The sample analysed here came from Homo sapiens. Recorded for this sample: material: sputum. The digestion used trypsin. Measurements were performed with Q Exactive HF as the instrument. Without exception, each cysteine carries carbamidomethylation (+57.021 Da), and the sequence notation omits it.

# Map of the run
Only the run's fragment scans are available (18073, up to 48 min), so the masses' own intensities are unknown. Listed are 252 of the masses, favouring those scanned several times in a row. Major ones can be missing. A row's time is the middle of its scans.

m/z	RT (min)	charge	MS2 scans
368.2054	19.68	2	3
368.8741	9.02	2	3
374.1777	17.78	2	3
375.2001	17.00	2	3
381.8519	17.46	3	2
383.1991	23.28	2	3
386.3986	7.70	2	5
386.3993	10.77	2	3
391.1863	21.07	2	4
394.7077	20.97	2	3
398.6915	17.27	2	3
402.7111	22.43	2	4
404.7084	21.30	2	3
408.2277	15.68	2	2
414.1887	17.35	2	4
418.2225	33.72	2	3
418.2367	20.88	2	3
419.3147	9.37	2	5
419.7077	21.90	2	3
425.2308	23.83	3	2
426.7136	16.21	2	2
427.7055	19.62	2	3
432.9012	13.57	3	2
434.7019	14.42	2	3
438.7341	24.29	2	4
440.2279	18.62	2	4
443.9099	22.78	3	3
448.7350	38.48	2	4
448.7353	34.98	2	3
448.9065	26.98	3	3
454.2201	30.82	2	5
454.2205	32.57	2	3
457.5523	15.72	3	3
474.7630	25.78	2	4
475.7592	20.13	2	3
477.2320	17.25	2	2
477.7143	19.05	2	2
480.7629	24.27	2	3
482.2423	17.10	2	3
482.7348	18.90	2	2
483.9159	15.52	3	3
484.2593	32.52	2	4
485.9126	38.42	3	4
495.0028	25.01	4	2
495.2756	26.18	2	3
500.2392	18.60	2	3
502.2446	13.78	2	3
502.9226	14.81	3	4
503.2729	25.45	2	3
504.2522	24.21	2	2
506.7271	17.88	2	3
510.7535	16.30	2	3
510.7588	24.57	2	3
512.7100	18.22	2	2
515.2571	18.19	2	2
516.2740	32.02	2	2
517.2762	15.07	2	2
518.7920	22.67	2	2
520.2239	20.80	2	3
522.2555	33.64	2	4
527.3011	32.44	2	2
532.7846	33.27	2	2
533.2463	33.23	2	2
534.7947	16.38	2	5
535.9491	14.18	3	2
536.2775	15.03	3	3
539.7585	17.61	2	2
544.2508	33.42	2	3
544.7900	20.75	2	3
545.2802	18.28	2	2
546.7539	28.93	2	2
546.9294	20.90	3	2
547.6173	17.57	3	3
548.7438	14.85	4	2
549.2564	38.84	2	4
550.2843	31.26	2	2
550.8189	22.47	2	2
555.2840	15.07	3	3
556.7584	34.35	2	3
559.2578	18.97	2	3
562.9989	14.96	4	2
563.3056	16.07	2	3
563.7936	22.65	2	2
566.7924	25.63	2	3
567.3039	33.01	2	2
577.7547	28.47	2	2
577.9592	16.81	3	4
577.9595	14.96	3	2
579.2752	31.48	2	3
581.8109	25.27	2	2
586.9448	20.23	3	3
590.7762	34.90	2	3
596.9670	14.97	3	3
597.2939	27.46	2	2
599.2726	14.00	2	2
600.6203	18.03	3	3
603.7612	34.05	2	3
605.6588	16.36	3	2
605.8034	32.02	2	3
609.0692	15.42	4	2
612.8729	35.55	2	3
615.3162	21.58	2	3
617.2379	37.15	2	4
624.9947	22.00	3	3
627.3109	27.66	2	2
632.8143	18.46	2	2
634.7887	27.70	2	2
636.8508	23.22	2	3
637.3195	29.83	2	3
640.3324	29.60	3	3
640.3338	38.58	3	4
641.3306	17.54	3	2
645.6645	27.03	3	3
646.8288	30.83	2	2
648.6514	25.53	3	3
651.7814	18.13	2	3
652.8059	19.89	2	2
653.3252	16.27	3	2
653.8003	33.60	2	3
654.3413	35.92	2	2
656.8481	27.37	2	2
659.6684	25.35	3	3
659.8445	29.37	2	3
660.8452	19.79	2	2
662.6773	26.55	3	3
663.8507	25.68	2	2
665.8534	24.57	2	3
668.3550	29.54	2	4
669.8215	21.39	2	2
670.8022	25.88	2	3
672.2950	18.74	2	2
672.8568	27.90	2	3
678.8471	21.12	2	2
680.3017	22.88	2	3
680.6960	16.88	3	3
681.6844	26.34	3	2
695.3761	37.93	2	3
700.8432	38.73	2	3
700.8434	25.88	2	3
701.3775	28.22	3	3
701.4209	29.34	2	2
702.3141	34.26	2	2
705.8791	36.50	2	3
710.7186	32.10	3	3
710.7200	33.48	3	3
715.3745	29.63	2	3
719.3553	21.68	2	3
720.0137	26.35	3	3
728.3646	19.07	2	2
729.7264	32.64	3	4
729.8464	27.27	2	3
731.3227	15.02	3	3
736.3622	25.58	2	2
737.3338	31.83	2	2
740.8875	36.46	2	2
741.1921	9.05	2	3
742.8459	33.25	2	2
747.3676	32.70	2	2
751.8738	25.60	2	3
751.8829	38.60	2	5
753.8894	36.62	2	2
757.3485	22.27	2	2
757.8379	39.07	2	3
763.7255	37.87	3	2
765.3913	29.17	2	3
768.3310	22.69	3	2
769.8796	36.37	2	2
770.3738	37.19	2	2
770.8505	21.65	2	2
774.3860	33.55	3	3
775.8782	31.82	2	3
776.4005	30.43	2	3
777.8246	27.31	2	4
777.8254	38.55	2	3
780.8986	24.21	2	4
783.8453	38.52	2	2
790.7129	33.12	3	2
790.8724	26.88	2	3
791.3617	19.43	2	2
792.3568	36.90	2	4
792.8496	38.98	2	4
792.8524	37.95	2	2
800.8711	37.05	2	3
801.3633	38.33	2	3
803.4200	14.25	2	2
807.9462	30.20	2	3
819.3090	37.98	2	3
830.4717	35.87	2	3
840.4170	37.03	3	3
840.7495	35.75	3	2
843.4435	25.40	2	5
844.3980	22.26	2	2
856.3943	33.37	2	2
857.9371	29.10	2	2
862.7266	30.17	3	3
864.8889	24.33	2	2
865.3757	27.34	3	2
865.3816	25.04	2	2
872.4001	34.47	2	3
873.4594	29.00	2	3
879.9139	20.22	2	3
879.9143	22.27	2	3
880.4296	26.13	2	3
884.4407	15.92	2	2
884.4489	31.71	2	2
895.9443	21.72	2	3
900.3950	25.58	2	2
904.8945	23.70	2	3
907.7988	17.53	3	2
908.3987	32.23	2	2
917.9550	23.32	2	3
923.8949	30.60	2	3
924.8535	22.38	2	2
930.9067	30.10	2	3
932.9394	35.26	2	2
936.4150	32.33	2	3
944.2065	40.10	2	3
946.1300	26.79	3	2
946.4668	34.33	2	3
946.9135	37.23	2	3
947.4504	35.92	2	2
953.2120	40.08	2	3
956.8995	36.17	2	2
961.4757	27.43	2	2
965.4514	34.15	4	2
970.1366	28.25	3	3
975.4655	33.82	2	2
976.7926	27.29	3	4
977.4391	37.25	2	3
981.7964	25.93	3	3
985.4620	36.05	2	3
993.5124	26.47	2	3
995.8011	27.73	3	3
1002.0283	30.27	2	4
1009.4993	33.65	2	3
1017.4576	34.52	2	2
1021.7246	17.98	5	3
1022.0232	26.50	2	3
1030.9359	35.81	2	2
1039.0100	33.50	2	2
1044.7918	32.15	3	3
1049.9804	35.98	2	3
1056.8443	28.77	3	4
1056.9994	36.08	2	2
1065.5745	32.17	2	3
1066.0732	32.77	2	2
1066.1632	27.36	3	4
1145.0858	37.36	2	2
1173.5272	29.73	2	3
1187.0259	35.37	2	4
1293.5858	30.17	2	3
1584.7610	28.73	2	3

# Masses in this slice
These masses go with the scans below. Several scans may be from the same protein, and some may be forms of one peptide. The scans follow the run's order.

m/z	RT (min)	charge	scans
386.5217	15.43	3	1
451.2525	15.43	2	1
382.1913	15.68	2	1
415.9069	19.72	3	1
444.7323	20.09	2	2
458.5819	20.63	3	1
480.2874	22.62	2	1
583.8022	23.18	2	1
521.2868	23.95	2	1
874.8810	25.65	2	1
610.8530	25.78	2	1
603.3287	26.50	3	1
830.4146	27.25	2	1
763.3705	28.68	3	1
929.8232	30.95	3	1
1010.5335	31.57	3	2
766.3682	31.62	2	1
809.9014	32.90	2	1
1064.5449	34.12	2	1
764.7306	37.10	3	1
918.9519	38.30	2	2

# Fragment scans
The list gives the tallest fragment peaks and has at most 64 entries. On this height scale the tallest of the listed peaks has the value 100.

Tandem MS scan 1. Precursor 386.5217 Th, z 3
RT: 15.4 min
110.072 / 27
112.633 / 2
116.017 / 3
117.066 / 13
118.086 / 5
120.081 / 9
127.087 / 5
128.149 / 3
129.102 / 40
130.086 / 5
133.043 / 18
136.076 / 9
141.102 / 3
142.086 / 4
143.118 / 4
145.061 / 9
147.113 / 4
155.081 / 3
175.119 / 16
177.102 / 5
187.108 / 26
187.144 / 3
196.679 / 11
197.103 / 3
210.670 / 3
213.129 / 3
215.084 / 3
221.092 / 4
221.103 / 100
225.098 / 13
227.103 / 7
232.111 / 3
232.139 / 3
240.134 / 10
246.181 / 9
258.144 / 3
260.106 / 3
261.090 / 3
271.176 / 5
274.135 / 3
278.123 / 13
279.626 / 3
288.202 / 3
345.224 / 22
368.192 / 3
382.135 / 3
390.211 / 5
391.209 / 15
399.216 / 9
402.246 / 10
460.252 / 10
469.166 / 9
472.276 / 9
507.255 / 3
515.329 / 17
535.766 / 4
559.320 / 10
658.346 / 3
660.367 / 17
What each peak is: 110.072 -> imm(H) | 117.066 -> a2 | 145.061 -> b2 | 175.119 -> y1 | 271.176 -> y2-17 | 288.202 -> y2 | 345.224 -> y3 | 390.211 -> y7-18(2+) | 399.216 -> y7(2+) | 460.252 -> y4 | 507.255 -> y9(2+) | 535.766 -> y10(2+) | 559.320 -> y5 | 660.367 -> y6
Plausible peptides:
1) SGSEHTVDGIR (firm, 99%)

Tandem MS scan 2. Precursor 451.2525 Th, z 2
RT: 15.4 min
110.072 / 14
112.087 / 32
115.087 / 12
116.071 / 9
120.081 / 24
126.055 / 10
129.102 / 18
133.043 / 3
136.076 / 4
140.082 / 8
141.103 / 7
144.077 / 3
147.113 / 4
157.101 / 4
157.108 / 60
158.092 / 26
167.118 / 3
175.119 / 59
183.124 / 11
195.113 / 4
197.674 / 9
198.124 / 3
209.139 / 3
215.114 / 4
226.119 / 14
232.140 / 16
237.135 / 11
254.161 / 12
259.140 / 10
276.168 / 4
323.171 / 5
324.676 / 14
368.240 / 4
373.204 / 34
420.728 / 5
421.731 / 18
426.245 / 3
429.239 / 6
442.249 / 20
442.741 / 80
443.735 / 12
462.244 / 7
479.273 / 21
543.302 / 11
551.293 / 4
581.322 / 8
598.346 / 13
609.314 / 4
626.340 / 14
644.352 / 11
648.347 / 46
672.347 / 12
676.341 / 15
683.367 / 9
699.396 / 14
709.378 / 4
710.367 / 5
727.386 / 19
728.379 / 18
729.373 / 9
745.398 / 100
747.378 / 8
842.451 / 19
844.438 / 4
What each peak is: 112.087 -> imm(R-17) | 120.081 -> imm(F) | 157.108 -> y1-18 | 158.092 -> y1-17 | 167.118 -> int(PP-28) | 175.119 -> y1 | 195.113 -> int(PP) | 198.124 -> int(PQ-28) | 226.119 -> int(PQ) | 237.135 -> b2-17 | 254.161 -> b2 | 259.140 -> y2-17 | 276.168 -> y2 | 323.171 -> int(PPQ) | 324.676 -> y5(2+) | 373.204 -> y6(2+) | 442.249 -> p-18(2+) | 442.741 -> p-17(2+) | 462.244 -> b4-17 | 479.273 -> b4 | 551.293 -> y4 | 598.346 -> a5 | 609.314 -> b5-17 | 626.340 -> b5 | 648.347 -> y5 | 699.396 -> a6 | 709.378 -> b6-18 | 710.367 -> b6-17 | 727.386 -> b6 | 728.379 -> y6-17 | 745.398 -> y6
Plausible peptides:
1) RPPQFTR (firm, 99%)

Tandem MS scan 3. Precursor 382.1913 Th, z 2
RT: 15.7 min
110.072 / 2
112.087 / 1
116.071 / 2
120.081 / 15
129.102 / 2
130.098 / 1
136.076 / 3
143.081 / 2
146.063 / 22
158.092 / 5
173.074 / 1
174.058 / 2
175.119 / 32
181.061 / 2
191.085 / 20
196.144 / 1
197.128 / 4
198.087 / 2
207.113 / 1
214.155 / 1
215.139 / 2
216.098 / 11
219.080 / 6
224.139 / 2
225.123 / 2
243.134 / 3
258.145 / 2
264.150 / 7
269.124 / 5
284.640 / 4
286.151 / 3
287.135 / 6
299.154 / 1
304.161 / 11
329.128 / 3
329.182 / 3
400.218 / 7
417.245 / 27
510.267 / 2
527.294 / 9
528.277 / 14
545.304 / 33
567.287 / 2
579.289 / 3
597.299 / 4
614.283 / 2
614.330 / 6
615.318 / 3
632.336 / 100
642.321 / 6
What each peak is: 112.087 -> imm(R-17) | 143.081 -> int(AA) | 158.092 -> y1-17 | 175.119 -> y1 | 191.085 -> a2 | 215.139 -> int(LE-28) | 219.080 -> b2 | 225.123 -> int(LE-18) | 243.134 -> int(LE) | 264.150 -> y5-18(2+) | 286.151 -> y2-18 | 287.135 -> y2-17 | 304.161 -> y2 | 329.128 -> b4-18 | 400.218 -> y3-17 | 417.245 -> y3 | 527.294 -> y5-18 | 528.277 -> y5-17 | 545.304 -> y5
Plausible peptides:
1) M[Oxidation]AAGLER (good, 95%)

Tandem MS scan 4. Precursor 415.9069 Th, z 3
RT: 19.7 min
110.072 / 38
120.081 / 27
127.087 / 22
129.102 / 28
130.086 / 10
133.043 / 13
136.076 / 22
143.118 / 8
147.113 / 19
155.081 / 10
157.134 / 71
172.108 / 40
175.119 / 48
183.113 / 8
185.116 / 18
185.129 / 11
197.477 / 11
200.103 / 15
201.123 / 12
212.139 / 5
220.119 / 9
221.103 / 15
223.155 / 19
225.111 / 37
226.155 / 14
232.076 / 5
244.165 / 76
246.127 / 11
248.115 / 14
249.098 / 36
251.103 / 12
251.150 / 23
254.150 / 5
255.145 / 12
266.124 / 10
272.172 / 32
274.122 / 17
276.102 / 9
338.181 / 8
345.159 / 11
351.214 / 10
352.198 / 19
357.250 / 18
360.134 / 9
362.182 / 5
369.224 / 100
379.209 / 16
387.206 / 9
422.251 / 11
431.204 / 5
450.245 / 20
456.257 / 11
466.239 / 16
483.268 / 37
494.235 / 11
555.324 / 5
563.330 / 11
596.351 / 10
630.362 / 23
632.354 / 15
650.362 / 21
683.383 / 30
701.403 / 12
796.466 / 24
What each peak is: 110.072 -> imm(H) | 157.134 -> a2 | 175.119 -> y1 | 183.113 -> int(IS-18) | 185.116 -> y3(2+) | 185.129 -> b2 | 201.123 -> int(IS) | 223.155 -> int(HI-28) | 251.150 -> int(HI) | 255.145 -> y2-17 | 266.124 -> int(QH) | 272.172 -> y2 | 338.181 -> int(HIS) | 351.214 -> y3-18 | 352.198 -> y3-17 | 369.224 -> y3 | 379.209 -> int(IQH) | 422.251 -> a4 | 450.245 -> b4 | 466.239 -> y4-17 | 483.268 -> y4 | 563.330 -> b5 | 596.351 -> y5 | 632.354 -> b6-18 | 650.362 -> b6 | 683.383 -> y6 | 796.466 -> y7
Plausible peptides:
1) AIQHISLNPPR (firm, 99%)

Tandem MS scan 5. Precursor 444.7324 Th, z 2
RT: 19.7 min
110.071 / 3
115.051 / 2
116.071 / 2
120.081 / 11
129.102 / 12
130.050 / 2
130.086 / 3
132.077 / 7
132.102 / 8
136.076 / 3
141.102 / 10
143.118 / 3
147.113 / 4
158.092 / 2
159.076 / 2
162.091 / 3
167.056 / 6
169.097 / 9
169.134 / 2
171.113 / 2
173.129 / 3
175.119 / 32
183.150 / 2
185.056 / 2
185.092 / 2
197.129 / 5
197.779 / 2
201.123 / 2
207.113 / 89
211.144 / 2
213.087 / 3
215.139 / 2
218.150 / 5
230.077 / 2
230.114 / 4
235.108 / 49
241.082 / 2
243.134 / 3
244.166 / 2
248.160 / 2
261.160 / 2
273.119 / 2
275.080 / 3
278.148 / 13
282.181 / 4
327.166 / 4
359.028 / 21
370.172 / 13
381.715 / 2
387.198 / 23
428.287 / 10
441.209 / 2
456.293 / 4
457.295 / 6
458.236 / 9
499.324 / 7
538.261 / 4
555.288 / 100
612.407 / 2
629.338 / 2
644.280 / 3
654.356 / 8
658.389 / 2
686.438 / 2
What each peak is: 120.081 -> imm(F) | 141.102 -> int(PA-28) | 158.092 -> y1-17 | 169.097 -> int(PA) | 169.134 -> int(VP-28) | 175.119 -> y1 | 185.092 -> int(PD-28) | 197.129 -> int(VP) | 207.113 -> a2 | 213.087 -> int(PD) | 235.108 -> b2 | 273.119 -> y2-17 | 278.148 -> y5(2+) | 370.172 -> y3-17 | 387.198 -> y3 | 441.209 -> y4-17 | 458.236 -> y4 | 538.261 -> y5-17 | 555.288 -> y5 | 654.356 -> y6
Plausible peptides:
1) SFVPAPDR (firm, 99%)

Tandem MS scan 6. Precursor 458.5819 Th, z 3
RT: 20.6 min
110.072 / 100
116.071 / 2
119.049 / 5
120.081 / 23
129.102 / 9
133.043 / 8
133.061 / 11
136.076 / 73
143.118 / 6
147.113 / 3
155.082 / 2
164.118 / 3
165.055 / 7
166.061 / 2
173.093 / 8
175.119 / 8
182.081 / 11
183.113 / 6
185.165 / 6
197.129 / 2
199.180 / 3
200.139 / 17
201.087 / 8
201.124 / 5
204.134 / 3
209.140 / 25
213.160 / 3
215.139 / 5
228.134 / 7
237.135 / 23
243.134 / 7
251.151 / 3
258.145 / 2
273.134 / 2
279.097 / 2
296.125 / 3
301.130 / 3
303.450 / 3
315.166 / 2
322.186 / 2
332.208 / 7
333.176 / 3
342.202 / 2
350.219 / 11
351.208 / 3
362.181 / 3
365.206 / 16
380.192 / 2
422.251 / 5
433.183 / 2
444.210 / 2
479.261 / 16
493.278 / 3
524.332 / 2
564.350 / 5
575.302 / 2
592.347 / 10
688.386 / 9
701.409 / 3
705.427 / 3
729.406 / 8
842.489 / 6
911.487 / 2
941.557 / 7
What each peak is: 110.072 -> imm(H) | 133.061 -> y1 | 136.076 -> imm(Y) | 185.165 -> int(VI-28) | 209.140 -> a2 | 213.160 -> int(VI) | 215.139 -> int(IE-28) | 237.135 -> b2 | 243.134 -> int(IE) | 251.151 -> int(IH) | 273.134 -> int(HY-28) | 279.097 -> y2-17 | 296.125 -> y2 | 301.130 -> int(HY) | 332.208 -> b3-18 | 342.202 -> int(VIE) | 350.219 -> b3 | 362.181 -> int(EIH-18) | 365.206 -> b6(2+) | 380.192 -> int(EIH) | 433.183 -> y3 | 479.261 -> b4 | 493.278 -> int(IEIH) | 564.350 -> a5 | 592.347 -> b5 | 701.409 -> a6 | 729.406 -> b6 | 842.489 -> b7 | 941.557 -> b8
Plausible peptides:
1) HVIEIHIVHYN (firm, 99%)

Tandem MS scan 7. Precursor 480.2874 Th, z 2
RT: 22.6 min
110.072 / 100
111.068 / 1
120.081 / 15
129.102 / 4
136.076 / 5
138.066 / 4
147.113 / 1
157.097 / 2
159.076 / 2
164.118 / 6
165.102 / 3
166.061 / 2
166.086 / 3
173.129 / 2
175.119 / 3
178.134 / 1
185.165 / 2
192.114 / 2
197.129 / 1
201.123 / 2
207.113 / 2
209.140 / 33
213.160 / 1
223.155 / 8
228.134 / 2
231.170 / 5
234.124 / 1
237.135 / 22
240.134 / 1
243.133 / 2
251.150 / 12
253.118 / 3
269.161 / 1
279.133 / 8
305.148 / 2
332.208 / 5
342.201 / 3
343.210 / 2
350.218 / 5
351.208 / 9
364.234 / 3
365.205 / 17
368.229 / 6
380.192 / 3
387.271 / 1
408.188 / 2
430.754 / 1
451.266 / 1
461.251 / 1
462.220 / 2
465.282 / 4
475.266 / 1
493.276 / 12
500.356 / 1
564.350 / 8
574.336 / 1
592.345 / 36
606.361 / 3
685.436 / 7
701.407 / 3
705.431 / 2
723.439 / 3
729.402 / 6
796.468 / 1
Compared with scan 6, the neutral mass is about 414.16 Da lighter. Recurring here: that scan's b2, b3, b5, b6 and b6(2+).
What each peak is: 110.072 -> imm(H) | 209.140 -> a2 | 213.160 -> y2-18 | 223.155 -> int(IH-28) | 231.170 -> y2 | 237.135 -> b2 | 240.134 -> b4(2+) | 243.133 -> int(IE) | 251.150 -> int(IH) | 332.208 -> b3-18 | 342.201 -> int(VIE) | 350.218 -> b3 | 364.234 -> int(IHI) | 365.205 -> b6(2+) | 368.229 -> y3 | 380.192 -> int(EIH) | 461.251 -> b4-18 | 493.276 -> int(IEIH) | 564.350 -> a5 | 574.336 -> b5-18 | 592.345 -> b5 | 701.407 -> a6 | 705.431 -> y6-18 | 723.439 -> y6 | 729.402 -> b6
Plausible peptides:
1) HVIEIHIV (good, 95%)

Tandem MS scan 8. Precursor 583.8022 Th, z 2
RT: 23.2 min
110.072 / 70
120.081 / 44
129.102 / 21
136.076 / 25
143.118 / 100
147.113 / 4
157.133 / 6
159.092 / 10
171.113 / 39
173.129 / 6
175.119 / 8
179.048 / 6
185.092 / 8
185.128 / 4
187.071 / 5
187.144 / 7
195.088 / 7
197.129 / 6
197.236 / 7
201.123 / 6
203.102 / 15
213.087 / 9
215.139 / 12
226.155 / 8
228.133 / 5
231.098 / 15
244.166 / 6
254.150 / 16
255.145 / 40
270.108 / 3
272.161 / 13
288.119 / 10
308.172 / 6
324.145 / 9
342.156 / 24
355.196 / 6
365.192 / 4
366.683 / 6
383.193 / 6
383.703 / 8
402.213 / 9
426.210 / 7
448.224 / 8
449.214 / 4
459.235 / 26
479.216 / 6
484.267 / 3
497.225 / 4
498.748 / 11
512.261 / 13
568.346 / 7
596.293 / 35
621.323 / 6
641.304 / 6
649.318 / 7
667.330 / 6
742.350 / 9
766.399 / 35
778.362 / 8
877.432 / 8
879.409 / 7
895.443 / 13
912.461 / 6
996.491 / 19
What each peak is: 110.072 -> imm(H) | 120.081 -> imm(F) | 143.118 -> a2 | 171.113 -> b2 | 187.071 -> int(EG) | 187.144 -> int(LT-28) | 195.088 -> int(HG) | 197.129 -> int(LT-18) | 203.102 -> int(TE-28) | 213.087 -> int(TE-18) | 215.139 -> int(LT) | 231.098 -> int(TE) | 244.166 -> a3 | 254.150 -> b3-18 | 255.145 -> y2 | 270.108 -> int(TEG-18) | 272.161 -> b3 | 288.119 -> int(TEG) | 308.172 -> int(GLH) | 342.156 -> int(HGF) | 355.196 -> y6(2+) | 365.192 -> int(GLHG) | 383.703 -> y7(2+) | 402.213 -> y3 | 448.224 -> y8(2+) | 459.235 -> y4 | 479.216 -> int(HGFH) | 498.748 -> y9(2+) | 596.293 -> y5 | 766.399 -> y7 | 877.432 -> y8-18 | 895.443 -> y8 | 912.461 -> b9 | 996.491 -> y9
Plausible peptides:
1) GLTEGLHGFHV (firm, 99%)

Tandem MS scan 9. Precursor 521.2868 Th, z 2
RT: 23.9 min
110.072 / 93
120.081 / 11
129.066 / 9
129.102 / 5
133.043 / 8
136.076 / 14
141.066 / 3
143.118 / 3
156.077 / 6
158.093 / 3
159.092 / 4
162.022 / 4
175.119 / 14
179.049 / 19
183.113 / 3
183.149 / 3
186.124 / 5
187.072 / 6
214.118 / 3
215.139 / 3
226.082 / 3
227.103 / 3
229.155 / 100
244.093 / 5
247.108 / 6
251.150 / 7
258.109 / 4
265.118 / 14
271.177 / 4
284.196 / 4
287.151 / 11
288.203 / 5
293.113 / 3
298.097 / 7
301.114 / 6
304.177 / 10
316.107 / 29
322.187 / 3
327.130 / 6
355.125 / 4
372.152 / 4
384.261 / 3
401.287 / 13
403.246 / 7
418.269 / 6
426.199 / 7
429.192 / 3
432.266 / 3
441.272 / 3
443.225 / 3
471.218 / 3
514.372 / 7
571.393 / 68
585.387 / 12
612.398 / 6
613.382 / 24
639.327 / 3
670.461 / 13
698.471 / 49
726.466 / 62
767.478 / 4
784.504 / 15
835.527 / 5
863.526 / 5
What each peak is: 110.072 -> imm(H) | 120.081 -> imm(F) | 133.043 -> imm(C(cam)) | 179.049 -> y1 | 287.151 -> b2-17 | 298.097 -> y2-18 | 304.177 -> b2 | 316.107 -> y2 | 403.246 -> b3 | 429.192 -> y3 | 432.266 -> b7(2+) | 585.387 -> a5 | 613.382 -> b5 | 639.327 -> y5 | 698.471 -> a6 | 726.466 -> b6 | 835.527 -> a7 | 863.526 -> b7
Plausible peptides:
1) FRVPLLHC (good, 95%)

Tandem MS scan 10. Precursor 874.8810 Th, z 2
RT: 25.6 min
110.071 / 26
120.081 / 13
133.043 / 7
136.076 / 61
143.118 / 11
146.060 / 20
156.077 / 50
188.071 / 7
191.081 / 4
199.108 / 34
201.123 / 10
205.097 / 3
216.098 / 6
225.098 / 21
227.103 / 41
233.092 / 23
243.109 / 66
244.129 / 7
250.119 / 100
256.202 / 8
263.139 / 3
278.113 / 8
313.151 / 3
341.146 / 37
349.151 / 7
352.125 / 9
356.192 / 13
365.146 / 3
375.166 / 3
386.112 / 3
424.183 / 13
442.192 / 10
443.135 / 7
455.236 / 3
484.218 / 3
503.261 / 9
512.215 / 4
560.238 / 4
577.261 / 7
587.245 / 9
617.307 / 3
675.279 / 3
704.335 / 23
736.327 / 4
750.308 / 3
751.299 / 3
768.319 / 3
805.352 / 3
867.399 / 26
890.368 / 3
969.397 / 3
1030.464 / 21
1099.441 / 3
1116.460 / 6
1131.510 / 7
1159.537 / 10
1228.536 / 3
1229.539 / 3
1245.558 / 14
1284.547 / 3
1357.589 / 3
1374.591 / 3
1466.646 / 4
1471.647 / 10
What each peak is: 110.071 -> imm(H) | 120.081 -> imm(F) | 136.076 -> imm(Y) | 156.077 -> y1 | 199.108 -> int(PE-28) | 201.123 -> int(IS) | 216.098 -> int(NT) | 225.098 -> y2-18 | 227.103 -> int(PE) | 243.109 -> y2 | 250.119 -> a2 | 278.113 -> b2 | 341.146 -> int(PEN) | 349.151 -> int(SNF) | 356.192 -> y3 | 365.146 -> int(YSN) | 375.166 -> b3 | 442.192 -> int(PENT) | 503.261 -> y4 | 512.215 -> int(YSNF) | 617.307 -> y5 | 704.335 -> y6 | 736.327 -> y12(2+) | 768.319 -> int(PENTYY) | 867.399 -> y7 | 1030.464 -> y8 | 1131.510 -> y9 | 1228.536 -> y10-17 | 1229.539 -> y10-17 isotope | 1245.558 -> y10 | 1374.591 -> y11 | 1471.647 -> y12
Plausible peptides:
1) NYPENTYYSNFISH (firm, 99%)

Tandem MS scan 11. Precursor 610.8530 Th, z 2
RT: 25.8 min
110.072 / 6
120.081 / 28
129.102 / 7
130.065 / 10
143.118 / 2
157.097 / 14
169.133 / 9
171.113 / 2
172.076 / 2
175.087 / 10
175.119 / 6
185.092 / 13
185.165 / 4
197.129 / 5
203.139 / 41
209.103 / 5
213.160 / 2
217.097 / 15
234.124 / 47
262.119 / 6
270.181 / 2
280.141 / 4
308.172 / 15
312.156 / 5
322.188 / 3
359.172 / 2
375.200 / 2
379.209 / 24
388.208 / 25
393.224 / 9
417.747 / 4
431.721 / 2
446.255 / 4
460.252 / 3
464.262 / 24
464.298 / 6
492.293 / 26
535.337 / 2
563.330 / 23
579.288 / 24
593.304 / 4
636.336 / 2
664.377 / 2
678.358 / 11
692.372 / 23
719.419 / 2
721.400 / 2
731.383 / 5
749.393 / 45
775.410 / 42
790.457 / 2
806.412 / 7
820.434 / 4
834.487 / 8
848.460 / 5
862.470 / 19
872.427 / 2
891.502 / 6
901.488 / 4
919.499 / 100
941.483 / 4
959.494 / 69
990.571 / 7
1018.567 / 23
What each peak is: 110.072 -> imm(H) | 129.102 -> int(GV-28) | 143.118 -> a2 | 157.097 -> int(GV) | 171.113 -> b2 | 185.165 -> int(VI-28) | 203.139 -> y2 | 209.103 -> int(AH) | 213.160 -> int(VI) | 270.181 -> int(LGV) | 280.141 -> int(AHA) | 308.172 -> b3 | 322.188 -> int(HAL) | 375.200 -> b8(2+) | 379.209 -> b4 | 393.224 -> int(AHAL) | 460.252 -> b10(2+) | 464.298 -> a5 | 492.293 -> b5 | 535.337 -> a6 | 563.330 -> b6 | 664.377 -> a7 | 692.372 -> b7 | 721.400 -> a8 | 731.383 -> b8-18 | 749.393 -> b8 | 834.487 -> a9 | 862.470 -> b9 | 891.502 -> a10 | 901.488 -> b10-18 | 919.499 -> b10 | 990.571 -> a11 | 1018.567 -> b11
Plausible peptides:
1) VAHALAEGLGVIA (firm, 99%)

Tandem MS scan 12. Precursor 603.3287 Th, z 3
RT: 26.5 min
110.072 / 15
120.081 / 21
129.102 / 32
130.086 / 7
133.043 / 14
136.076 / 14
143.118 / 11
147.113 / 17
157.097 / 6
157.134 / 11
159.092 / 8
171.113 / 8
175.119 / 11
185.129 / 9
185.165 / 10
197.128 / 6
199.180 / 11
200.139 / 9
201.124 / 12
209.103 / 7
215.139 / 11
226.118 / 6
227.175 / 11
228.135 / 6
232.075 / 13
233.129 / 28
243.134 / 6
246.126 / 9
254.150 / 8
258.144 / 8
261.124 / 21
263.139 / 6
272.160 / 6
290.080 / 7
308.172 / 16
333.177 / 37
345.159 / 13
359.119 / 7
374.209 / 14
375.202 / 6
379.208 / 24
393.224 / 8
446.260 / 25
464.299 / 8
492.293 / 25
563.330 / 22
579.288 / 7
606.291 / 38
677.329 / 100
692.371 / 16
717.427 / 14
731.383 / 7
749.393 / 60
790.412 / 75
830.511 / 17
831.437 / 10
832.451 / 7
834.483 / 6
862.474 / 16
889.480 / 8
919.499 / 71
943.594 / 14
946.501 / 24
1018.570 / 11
Relative to scan 11, the neutral mass is about 587.27 Da heavier. The peaks in common include that scan's b5, b6, b7, b8, b8(2+), b9, b10 and b11. Moved by the same mass: scan 11's y2 to 790.412 (y7 here).
What each peak is: 110.072 -> imm(H) | 129.102 -> y1-18 | 130.086 -> y1-17 | 133.043 -> imm(C(cam)) | 143.118 -> a2 | 147.113 -> y1 | 157.097 -> int(GV) | 157.134 -> int(AL-28) | 171.113 -> b2 | 185.129 -> int(AL) | 209.103 -> int(AH) | 228.135 -> int(GLG) | 232.075 -> int(AC) | 258.144 -> y2-18 | 308.172 -> b3 | 333.177 -> y3 | 345.159 -> int(IAC) | 375.202 -> b8(2+) | 379.208 -> b4 | 393.224 -> int(AHAL) | 446.260 -> y4 | 464.299 -> a5 | 492.293 -> b5 | 563.330 -> b6 | 606.291 -> y5 | 677.329 -> y6 | 692.371 -> b7 | 731.383 -> b8-18 | 749.393 -> b8 | 790.412 -> y7 | 831.437 -> b17(2+) | 834.483 -> a9 | 862.474 -> b9 | 889.480 -> y8 | 919.499 -> b10 | 946.501 -> y9 | 1018.570 -> b11
Plausible peptides:
1) VAHALAEGLGVIACIGEK (firm, 99%)

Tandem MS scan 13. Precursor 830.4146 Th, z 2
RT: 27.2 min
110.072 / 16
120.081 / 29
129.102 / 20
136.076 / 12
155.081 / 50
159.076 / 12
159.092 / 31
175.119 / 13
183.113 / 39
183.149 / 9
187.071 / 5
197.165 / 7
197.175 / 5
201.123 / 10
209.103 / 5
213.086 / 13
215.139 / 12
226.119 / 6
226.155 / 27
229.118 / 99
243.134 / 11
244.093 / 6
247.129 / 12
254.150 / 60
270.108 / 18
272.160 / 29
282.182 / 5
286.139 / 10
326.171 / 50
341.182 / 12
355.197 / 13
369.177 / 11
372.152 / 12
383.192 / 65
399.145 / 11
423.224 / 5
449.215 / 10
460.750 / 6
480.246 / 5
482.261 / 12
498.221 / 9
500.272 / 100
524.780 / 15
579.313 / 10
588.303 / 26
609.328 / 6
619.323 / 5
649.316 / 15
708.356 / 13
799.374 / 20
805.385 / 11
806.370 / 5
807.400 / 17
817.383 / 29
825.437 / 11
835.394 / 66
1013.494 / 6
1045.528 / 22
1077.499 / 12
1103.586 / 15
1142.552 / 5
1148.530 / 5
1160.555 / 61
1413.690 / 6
What each peak is: 159.092 -> imm(W) | 229.118 -> y2-18 | 247.129 -> y2 | 254.150 -> int(PGV) | 270.108 -> int(DPG) | 286.139 -> int(GVE) | 326.171 -> int(PLD) | 369.177 -> int(DPGV) | 383.192 -> int(LDPG) | 423.224 -> int(PLDP) | 480.246 -> int(PLDPG) | 482.261 -> y5-18 | 500.272 -> y5 | 579.313 -> int(PLDPGV) | 649.316 -> b7 | 807.400 -> a8 | 817.383 -> b8-18 | 825.437 -> y8 | 835.394 -> b8 | 1045.528 -> b10 | 1142.552 -> b11-18 | 1160.555 -> b11 | 1413.690 -> b14
Plausible peptides:
1) KSTGSSTWPLDPGVEV (good, 90%)

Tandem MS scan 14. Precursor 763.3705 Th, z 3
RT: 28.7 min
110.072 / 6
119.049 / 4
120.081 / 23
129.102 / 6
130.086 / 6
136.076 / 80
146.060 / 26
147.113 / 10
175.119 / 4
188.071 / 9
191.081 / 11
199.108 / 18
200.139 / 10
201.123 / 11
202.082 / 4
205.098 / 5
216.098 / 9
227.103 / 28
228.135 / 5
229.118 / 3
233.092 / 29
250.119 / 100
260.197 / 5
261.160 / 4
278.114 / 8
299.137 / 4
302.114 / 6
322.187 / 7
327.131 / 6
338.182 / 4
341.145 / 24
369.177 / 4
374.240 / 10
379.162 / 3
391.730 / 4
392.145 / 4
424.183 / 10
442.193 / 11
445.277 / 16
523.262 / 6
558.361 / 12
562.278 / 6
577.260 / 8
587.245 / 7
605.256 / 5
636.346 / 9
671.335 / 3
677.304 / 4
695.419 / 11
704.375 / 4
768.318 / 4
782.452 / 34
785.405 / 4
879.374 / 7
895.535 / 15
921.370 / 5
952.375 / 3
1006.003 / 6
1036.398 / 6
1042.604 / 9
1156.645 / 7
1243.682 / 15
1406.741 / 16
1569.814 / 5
Relative to scan 10, the neutral mass is about 539.34 Da heavier. The peaks in common include scan 10's b2. Moved by the same mass: that scan's y1 to 695.419 (y6 here), y2 to 782.452 (y7 here), y3 to 895.535 (y8 here), y4 to 1042.604 (y9 here), y5 to 1156.645 (y10 here).
What each peak is: 110.072 -> imm(H) | 120.081 -> imm(F) | 129.102 -> y1-18 | 130.086 -> y1-17 | 136.076 -> imm(Y) | 147.113 -> y1 | 199.108 -> int(PE-28) | 200.139 -> int(NI-28) | 201.123 -> int(IS) | 202.082 -> int(SN) | 216.098 -> int(NT) | 227.103 -> int(PE) | 228.135 -> int(NI) | 250.119 -> a2 | 260.197 -> y2 | 261.160 -> int(FI) | 278.114 -> b2 | 322.187 -> int(HLA) | 338.182 -> int(ISH) | 341.145 -> int(PEN) | 374.240 -> y3 | 379.162 -> int(NTY) | 391.730 -> y7(2+) | 442.193 -> int(PENT) | 445.277 -> y4 | 558.361 -> y5 | 605.256 -> int(PENTY) | 695.419 -> y6 | 768.318 -> int(PENTYY) | 782.452 -> y7 | 785.405 -> y13(2+) | 895.535 -> y8 | 1006.003 -> y17(2+) | 1042.604 -> y9 | 1156.645 -> y10 | 1243.682 -> y11 | 1406.741 -> y12 | 1569.814 -> y13
Plausible peptides:
1) NYPENTYYSNFISHLANIK (firm, 99%)

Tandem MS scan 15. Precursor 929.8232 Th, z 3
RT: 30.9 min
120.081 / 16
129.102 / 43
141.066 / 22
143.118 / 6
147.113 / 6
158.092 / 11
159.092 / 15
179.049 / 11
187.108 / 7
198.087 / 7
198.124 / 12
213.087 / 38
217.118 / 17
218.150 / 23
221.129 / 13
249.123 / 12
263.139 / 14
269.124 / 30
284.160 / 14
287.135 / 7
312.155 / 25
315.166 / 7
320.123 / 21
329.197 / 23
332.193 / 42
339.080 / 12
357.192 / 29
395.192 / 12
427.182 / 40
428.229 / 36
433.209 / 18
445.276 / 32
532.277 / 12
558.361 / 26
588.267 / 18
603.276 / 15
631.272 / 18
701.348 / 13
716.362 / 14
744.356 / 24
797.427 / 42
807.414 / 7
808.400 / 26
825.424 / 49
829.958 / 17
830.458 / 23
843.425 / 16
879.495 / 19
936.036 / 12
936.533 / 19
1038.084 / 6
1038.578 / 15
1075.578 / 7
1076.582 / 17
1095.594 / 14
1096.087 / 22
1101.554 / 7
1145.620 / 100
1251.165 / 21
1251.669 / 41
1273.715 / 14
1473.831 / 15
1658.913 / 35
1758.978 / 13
What each peak is: 120.081 -> imm(F) | 129.102 -> y1-18 | 141.066 -> b2-18 | 147.113 -> y1 | 218.150 -> y2 | 269.124 -> b3-18 | 287.135 -> b3 | 312.155 -> int(PDV) | 315.166 -> y3-17 | 320.123 -> int(DGF) | 332.193 -> y3 | 427.182 -> int(PDVD) | 433.209 -> int(DGFL) | 445.276 -> y4 | 558.361 -> y5 | 588.267 -> int(PEFVD) | 631.272 -> int(PDVDGF) | 701.348 -> int(PEFVDI) | 829.958 -> y16(2+) | 830.458 -> y16(2+) isotope | 879.495 -> y17(2+) | 936.036 -> y18(2+) | 936.533 -> y18(2+) isotope | 1038.084 -> y20(2+) | 1038.578 -> y20(2+) isotope | 1095.594 -> y21(2+) | 1096.087 -> y21(2+) isotope | 1145.620 -> y10 | 1251.165 -> y24(2+) | 1251.669 -> y24(2+) isotope | 1273.715 -> y11 | 1473.831 -> y13 | 1658.913 -> y16
Plausible peptides:
1) ASQPDVDGFLVGGASLKPEFVDIINAK (firm, 99%)

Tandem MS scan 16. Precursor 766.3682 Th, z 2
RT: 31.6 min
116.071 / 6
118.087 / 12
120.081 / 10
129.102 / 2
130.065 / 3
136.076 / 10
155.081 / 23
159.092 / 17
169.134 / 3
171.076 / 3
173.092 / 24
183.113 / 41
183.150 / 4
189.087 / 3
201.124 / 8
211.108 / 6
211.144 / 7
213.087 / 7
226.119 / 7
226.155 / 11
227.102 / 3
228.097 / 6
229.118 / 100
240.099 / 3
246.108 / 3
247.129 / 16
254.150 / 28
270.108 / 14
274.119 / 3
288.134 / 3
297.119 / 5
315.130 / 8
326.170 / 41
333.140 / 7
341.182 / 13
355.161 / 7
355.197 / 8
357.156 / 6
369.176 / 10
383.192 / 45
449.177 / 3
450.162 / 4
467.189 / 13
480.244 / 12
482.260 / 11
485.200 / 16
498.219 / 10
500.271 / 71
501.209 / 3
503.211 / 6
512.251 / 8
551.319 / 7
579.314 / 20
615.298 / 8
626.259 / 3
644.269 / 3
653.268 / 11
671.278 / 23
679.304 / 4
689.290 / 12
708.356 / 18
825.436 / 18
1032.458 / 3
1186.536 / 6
Relative to scan 13, the neutral mass is about 128.09 Da lighter. The peaks in common include scan 13's y2, y5 and y8. Moved by the same mass: that scan's b11 to 1032.458 (b10 here).
What each peak is: 118.087 -> y1 | 159.092 -> imm(W) | 171.076 -> b2-18 | 189.087 -> b2 | 228.097 -> b3-18 | 229.118 -> y2-18 | 246.108 -> b3 | 247.129 -> y2 | 254.150 -> int(PGV) | 270.108 -> int(DPG) | 315.130 -> b4-18 | 326.170 -> int(PLD) | 333.140 -> b4 | 369.176 -> int(DPGV) | 383.192 -> int(LDPG) | 480.244 -> int(PLDPG) | 482.260 -> y5-18 | 500.271 -> y5 | 503.211 -> b6-18 | 512.251 -> int(WPLD) | 579.314 -> int(PLDPGV) | 615.298 -> y6 | 689.290 -> b7-18 | 825.436 -> y8 | 1032.458 -> b10 | 1186.536 -> b12
Plausible peptides:
1) STGSSTWPLDPGVEV (firm, 99%)

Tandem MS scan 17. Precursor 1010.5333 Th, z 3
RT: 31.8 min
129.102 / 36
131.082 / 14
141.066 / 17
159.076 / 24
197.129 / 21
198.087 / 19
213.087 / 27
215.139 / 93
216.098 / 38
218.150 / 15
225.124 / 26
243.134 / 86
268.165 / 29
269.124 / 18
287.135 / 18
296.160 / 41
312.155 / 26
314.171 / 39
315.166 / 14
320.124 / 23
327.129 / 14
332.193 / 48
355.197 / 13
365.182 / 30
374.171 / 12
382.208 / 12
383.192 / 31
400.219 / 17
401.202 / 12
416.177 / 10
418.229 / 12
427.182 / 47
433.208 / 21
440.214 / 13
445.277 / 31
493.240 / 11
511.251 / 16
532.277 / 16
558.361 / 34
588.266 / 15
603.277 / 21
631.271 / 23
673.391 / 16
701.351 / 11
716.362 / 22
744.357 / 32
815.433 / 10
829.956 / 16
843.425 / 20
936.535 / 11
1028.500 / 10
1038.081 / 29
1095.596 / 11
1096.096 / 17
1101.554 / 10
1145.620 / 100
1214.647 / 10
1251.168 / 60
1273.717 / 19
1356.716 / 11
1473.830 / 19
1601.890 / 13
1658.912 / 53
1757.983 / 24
Against scan 15, this peptide measures about 242.13 Da heavier. The peaks in common include scan 15's y10, y11, y13, y16, y16(2+), y20(2+), y21(2+) and y24(2+).
What each peak is: 129.102 -> y1-18 | 131.082 -> int(AS-28) | 141.066 -> int(AS-18) | 159.076 -> int(AS) | 198.087 -> int(SQ-18) | 213.087 -> int(PD) | 215.139 -> a2 | 216.098 -> int(SQ) | 218.150 -> y2 | 225.124 -> b2-18 | 243.134 -> b2 | 269.124 -> int(ASQ-18) | 287.135 -> int(ASQ) | 296.160 -> b3-18 | 312.155 -> int(PDV) | 314.171 -> b3 | 315.166 -> y3-17 | 320.124 -> int(DGF) | 332.193 -> y3 | 355.197 -> int(KPE) | 374.171 -> int(PEF) | 383.192 -> b4-18 | 400.219 -> int(LASQ) | 401.202 -> b4 | 427.182 -> int(PDVD) | 433.208 -> int(DGFL) | 440.214 -> int(QPDV) | 445.277 -> y4 | 511.251 -> b5-18 | 558.361 -> y5 | 588.266 -> int(PEFVD) | 631.271 -> int(PDVDGF) | 673.391 -> y6 | 701.351 -> int(PEFVDI) | 829.956 -> y16(2+) | 1038.081 -> y20(2+) | 1095.596 -> y21(2+) | 1096.096 -> y21(2+) isotope | 1145.620 -> y10 | 1251.168 -> y24(2+) | 1273.717 -> y11 | 1473.830 -> y13 | 1601.890 -> y15 | 1658.912 -> y16 | 1757.983 -> y17
Plausible peptides:
1) ELASQPDVDGFLVGGASLKPEFVDIINAK (firm, 99%)

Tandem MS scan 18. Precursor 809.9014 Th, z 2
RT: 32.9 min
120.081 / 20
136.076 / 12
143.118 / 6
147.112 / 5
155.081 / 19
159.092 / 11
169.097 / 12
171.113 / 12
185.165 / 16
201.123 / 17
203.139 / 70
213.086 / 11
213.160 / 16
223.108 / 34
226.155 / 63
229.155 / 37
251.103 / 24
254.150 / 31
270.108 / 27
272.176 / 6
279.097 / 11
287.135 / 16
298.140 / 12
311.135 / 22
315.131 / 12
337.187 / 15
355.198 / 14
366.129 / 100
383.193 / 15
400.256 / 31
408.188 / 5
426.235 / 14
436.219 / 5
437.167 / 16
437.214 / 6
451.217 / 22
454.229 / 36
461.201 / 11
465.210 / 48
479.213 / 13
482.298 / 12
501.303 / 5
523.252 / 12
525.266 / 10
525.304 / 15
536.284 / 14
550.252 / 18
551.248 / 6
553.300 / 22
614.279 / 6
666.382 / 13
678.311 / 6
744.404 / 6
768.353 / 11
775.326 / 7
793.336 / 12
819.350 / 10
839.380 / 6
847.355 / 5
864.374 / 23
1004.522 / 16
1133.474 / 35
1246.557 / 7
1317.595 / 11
What each peak is: 136.076 -> imm(Y) | 203.139 -> y2 | 223.108 -> a2 | 251.103 -> b2 | 270.108 -> int(PDG) | 315.131 -> int(AQD) | 366.129 -> b3 | 383.193 -> int(PDGL) | 451.217 -> a4 | 454.229 -> int(PDGLA) | 461.201 -> b4-18 | 479.213 -> b4 | 550.252 -> b5 | 553.300 -> int(PDGLAV) | 678.311 -> b6 | 775.326 -> b7-18 | 793.336 -> b7 | 847.355 -> b8-17 | 864.374 -> b8 | 1133.474 -> b11 | 1246.557 -> b12 | 1317.595 -> b13
Plausible peptides:
1) SYDIAQDAPDGLAVLA (firm, 99%)

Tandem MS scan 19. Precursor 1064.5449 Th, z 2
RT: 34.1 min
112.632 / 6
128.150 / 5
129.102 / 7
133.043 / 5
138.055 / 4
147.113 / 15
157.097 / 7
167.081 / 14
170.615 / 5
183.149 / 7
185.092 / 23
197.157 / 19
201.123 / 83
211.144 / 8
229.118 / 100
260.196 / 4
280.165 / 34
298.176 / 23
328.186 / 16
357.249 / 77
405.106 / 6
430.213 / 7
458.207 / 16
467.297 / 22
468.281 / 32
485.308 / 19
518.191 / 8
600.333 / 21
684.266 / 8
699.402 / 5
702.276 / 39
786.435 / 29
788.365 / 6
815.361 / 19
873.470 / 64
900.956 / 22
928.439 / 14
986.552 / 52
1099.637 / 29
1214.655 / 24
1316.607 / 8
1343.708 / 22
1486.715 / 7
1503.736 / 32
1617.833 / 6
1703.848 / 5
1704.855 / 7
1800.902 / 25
What each peak is: 129.102 -> y1-18 | 133.043 -> imm(C(cam)) | 147.113 -> y1 | 157.097 -> int(PS-28) | 167.081 -> int(PS-18) | 183.149 -> int(PL-28) | 185.092 -> int(PS) | 201.123 -> a2 | 211.144 -> int(PL) | 229.118 -> b2 | 260.196 -> y2 | 280.165 -> int(PSL-18) | 298.176 -> int(PSL) | 328.186 -> b3 | 357.249 -> y3 | 405.106 -> int(CED) | 458.207 -> int(PSLC) | 467.297 -> y4-18 | 468.281 -> y4-17 | 485.308 -> y4 | 518.191 -> int(LCED) | 600.333 -> y5 | 699.402 -> y6 | 702.276 -> int(PSLCED) | 786.435 -> y7 | 873.470 -> y8 | 900.956 -> y16(2+) | 986.552 -> y9 | 1099.637 -> y10 | 1214.655 -> y11 | 1343.708 -> y12 | 1486.715 -> y13-17 | 1503.736 -> y13 | 1703.848 -> y15 | 1704.855 -> y15 isotope | 1800.902 -> y16
Plausible peptides:
1) DLVPSLCEDLLSSVDQPLK (firm, 99%)

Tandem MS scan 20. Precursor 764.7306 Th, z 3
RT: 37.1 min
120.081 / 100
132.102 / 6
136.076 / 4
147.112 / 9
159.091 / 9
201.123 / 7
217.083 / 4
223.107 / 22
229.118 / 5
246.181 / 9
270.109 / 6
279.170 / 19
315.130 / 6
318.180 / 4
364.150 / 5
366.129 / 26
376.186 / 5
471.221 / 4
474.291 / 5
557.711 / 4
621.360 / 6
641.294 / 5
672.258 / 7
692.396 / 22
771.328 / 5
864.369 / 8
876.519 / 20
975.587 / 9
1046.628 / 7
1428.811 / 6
Compared with scan 18, this peptide measures about 673.38 Da heavier. The peaks in common include scan 18's b3 and b8. Moved by the same mass: that scan's y2 to 876.519 (y8 here).
What each peak is: 120.081 -> imm(F) | 136.076 -> imm(Y) | 147.112 -> y1 | 201.123 -> int(DI-28) | 223.107 -> a2 | 229.118 -> int(DI) | 246.181 -> y2 | 270.109 -> int(PDG) | 315.130 -> int(AQD) | 318.180 -> int(AFV) | 366.129 -> b3 | 376.186 -> int(FVE) | 474.291 -> y4 | 621.360 -> y5 | 692.396 -> y6 | 864.369 -> b8 | 876.519 -> y8 | 975.587 -> y9 | 1046.628 -> y10 | 1428.811 -> y14
Plausible peptides:
1) SYDIAQDAPDGLAVLAAFVEVK (good, 90%)

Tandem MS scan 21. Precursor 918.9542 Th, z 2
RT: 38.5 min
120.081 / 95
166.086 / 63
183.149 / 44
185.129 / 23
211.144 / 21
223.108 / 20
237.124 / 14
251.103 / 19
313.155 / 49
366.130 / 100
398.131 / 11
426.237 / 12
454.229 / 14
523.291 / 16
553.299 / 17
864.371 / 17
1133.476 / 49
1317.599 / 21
Against scan 18, this peptide measures about 218.11 Da heavier. The peaks in common include scan 18's b2, b3, b8, b11 and b13.
What each peak is: 120.081 -> imm(F) | 166.086 -> y1 | 185.129 -> int(IA) | 223.108 -> a2 | 237.124 -> y2 | 251.103 -> b2 | 366.130 -> b3 | 454.229 -> int(PDGLA) | 553.299 -> int(PDGLAV) | 864.371 -> b8 | 1133.476 -> b11 | 1317.599 -> b13
Plausible peptides:
1) SYDIAQDAPDGLAVLAAF (good, 90%)

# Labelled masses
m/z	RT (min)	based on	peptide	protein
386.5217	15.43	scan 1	SGSEHTVDGIR	CA6
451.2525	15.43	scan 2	RPPQFTR	RNASE3
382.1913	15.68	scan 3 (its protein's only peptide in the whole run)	M[Oxidation]AAGLER	BAIAP2 (rests on one peptide)
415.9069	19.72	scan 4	AIQHISLNPPR	RNASE3
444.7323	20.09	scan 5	SFVPAPDR	PADI4
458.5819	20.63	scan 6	HVIEIHIVHYN	CA6
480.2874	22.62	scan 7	HVIEIHIV	CA6
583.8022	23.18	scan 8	GLTEGLHGFHV	SOD1
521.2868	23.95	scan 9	FRVPLLHC	RNASE3
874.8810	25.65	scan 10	NYPENTYYSNFISH	CA6
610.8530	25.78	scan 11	VAHALAEGLGVIA	TPI1
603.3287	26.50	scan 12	VAHALAEGLGVIACIGEK	TPI1
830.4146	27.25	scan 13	KSTGSSTWPLDPGVEV	PADI4
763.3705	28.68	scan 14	NYPENTYYSNFISHLANIK	CA6
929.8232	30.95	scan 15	ASQPDVDGFLVGGASLKPEFVDIINAK	TPI1
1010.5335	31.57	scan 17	ELASQPDVDGFLVGGASLKPEFVDIINAK	TPI1
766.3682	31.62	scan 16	STGSSTWPLDPGVEV	PADI4
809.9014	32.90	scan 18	SYDIAQDAPDGLAVLA	CA6
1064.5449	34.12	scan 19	DLVPSLCEDLLSSVDQPLK	CAPZB
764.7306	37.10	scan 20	SYDIAQDAPDGLAVLAAFVEVK	CA6
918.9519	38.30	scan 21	SYDIAQDAPDGLAVLAAF	CA6

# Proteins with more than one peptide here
- Scans 1, 6, 7, 10, 14, 18, 20 and 21: 8 peptides of Carbonic anhydrase 6 (CA6, P23280). These scans cover residues 122-143 and 148-188 of its 308 residues.
- Scans 2, 4 and 9: 3 peptides of Eosinophil cationic protein (RNASE3, P12724). These scans cover residues 28-34, 39-49 and 103-110 of its 160 residues.
- Scans 5, 13 and 16: 3 peptides of Protein-arginine deiminase type-4 (PADI4, Q9UM07). These scans cover residues 61-76 and 477-484 of its 663 residues.
- Scans 11, 12, 15 and 17: 4 peptides of Triosephosphate isomerase (TPI1, P60174). These scans cover residues 114-131 and 220-248 of its 249 residues.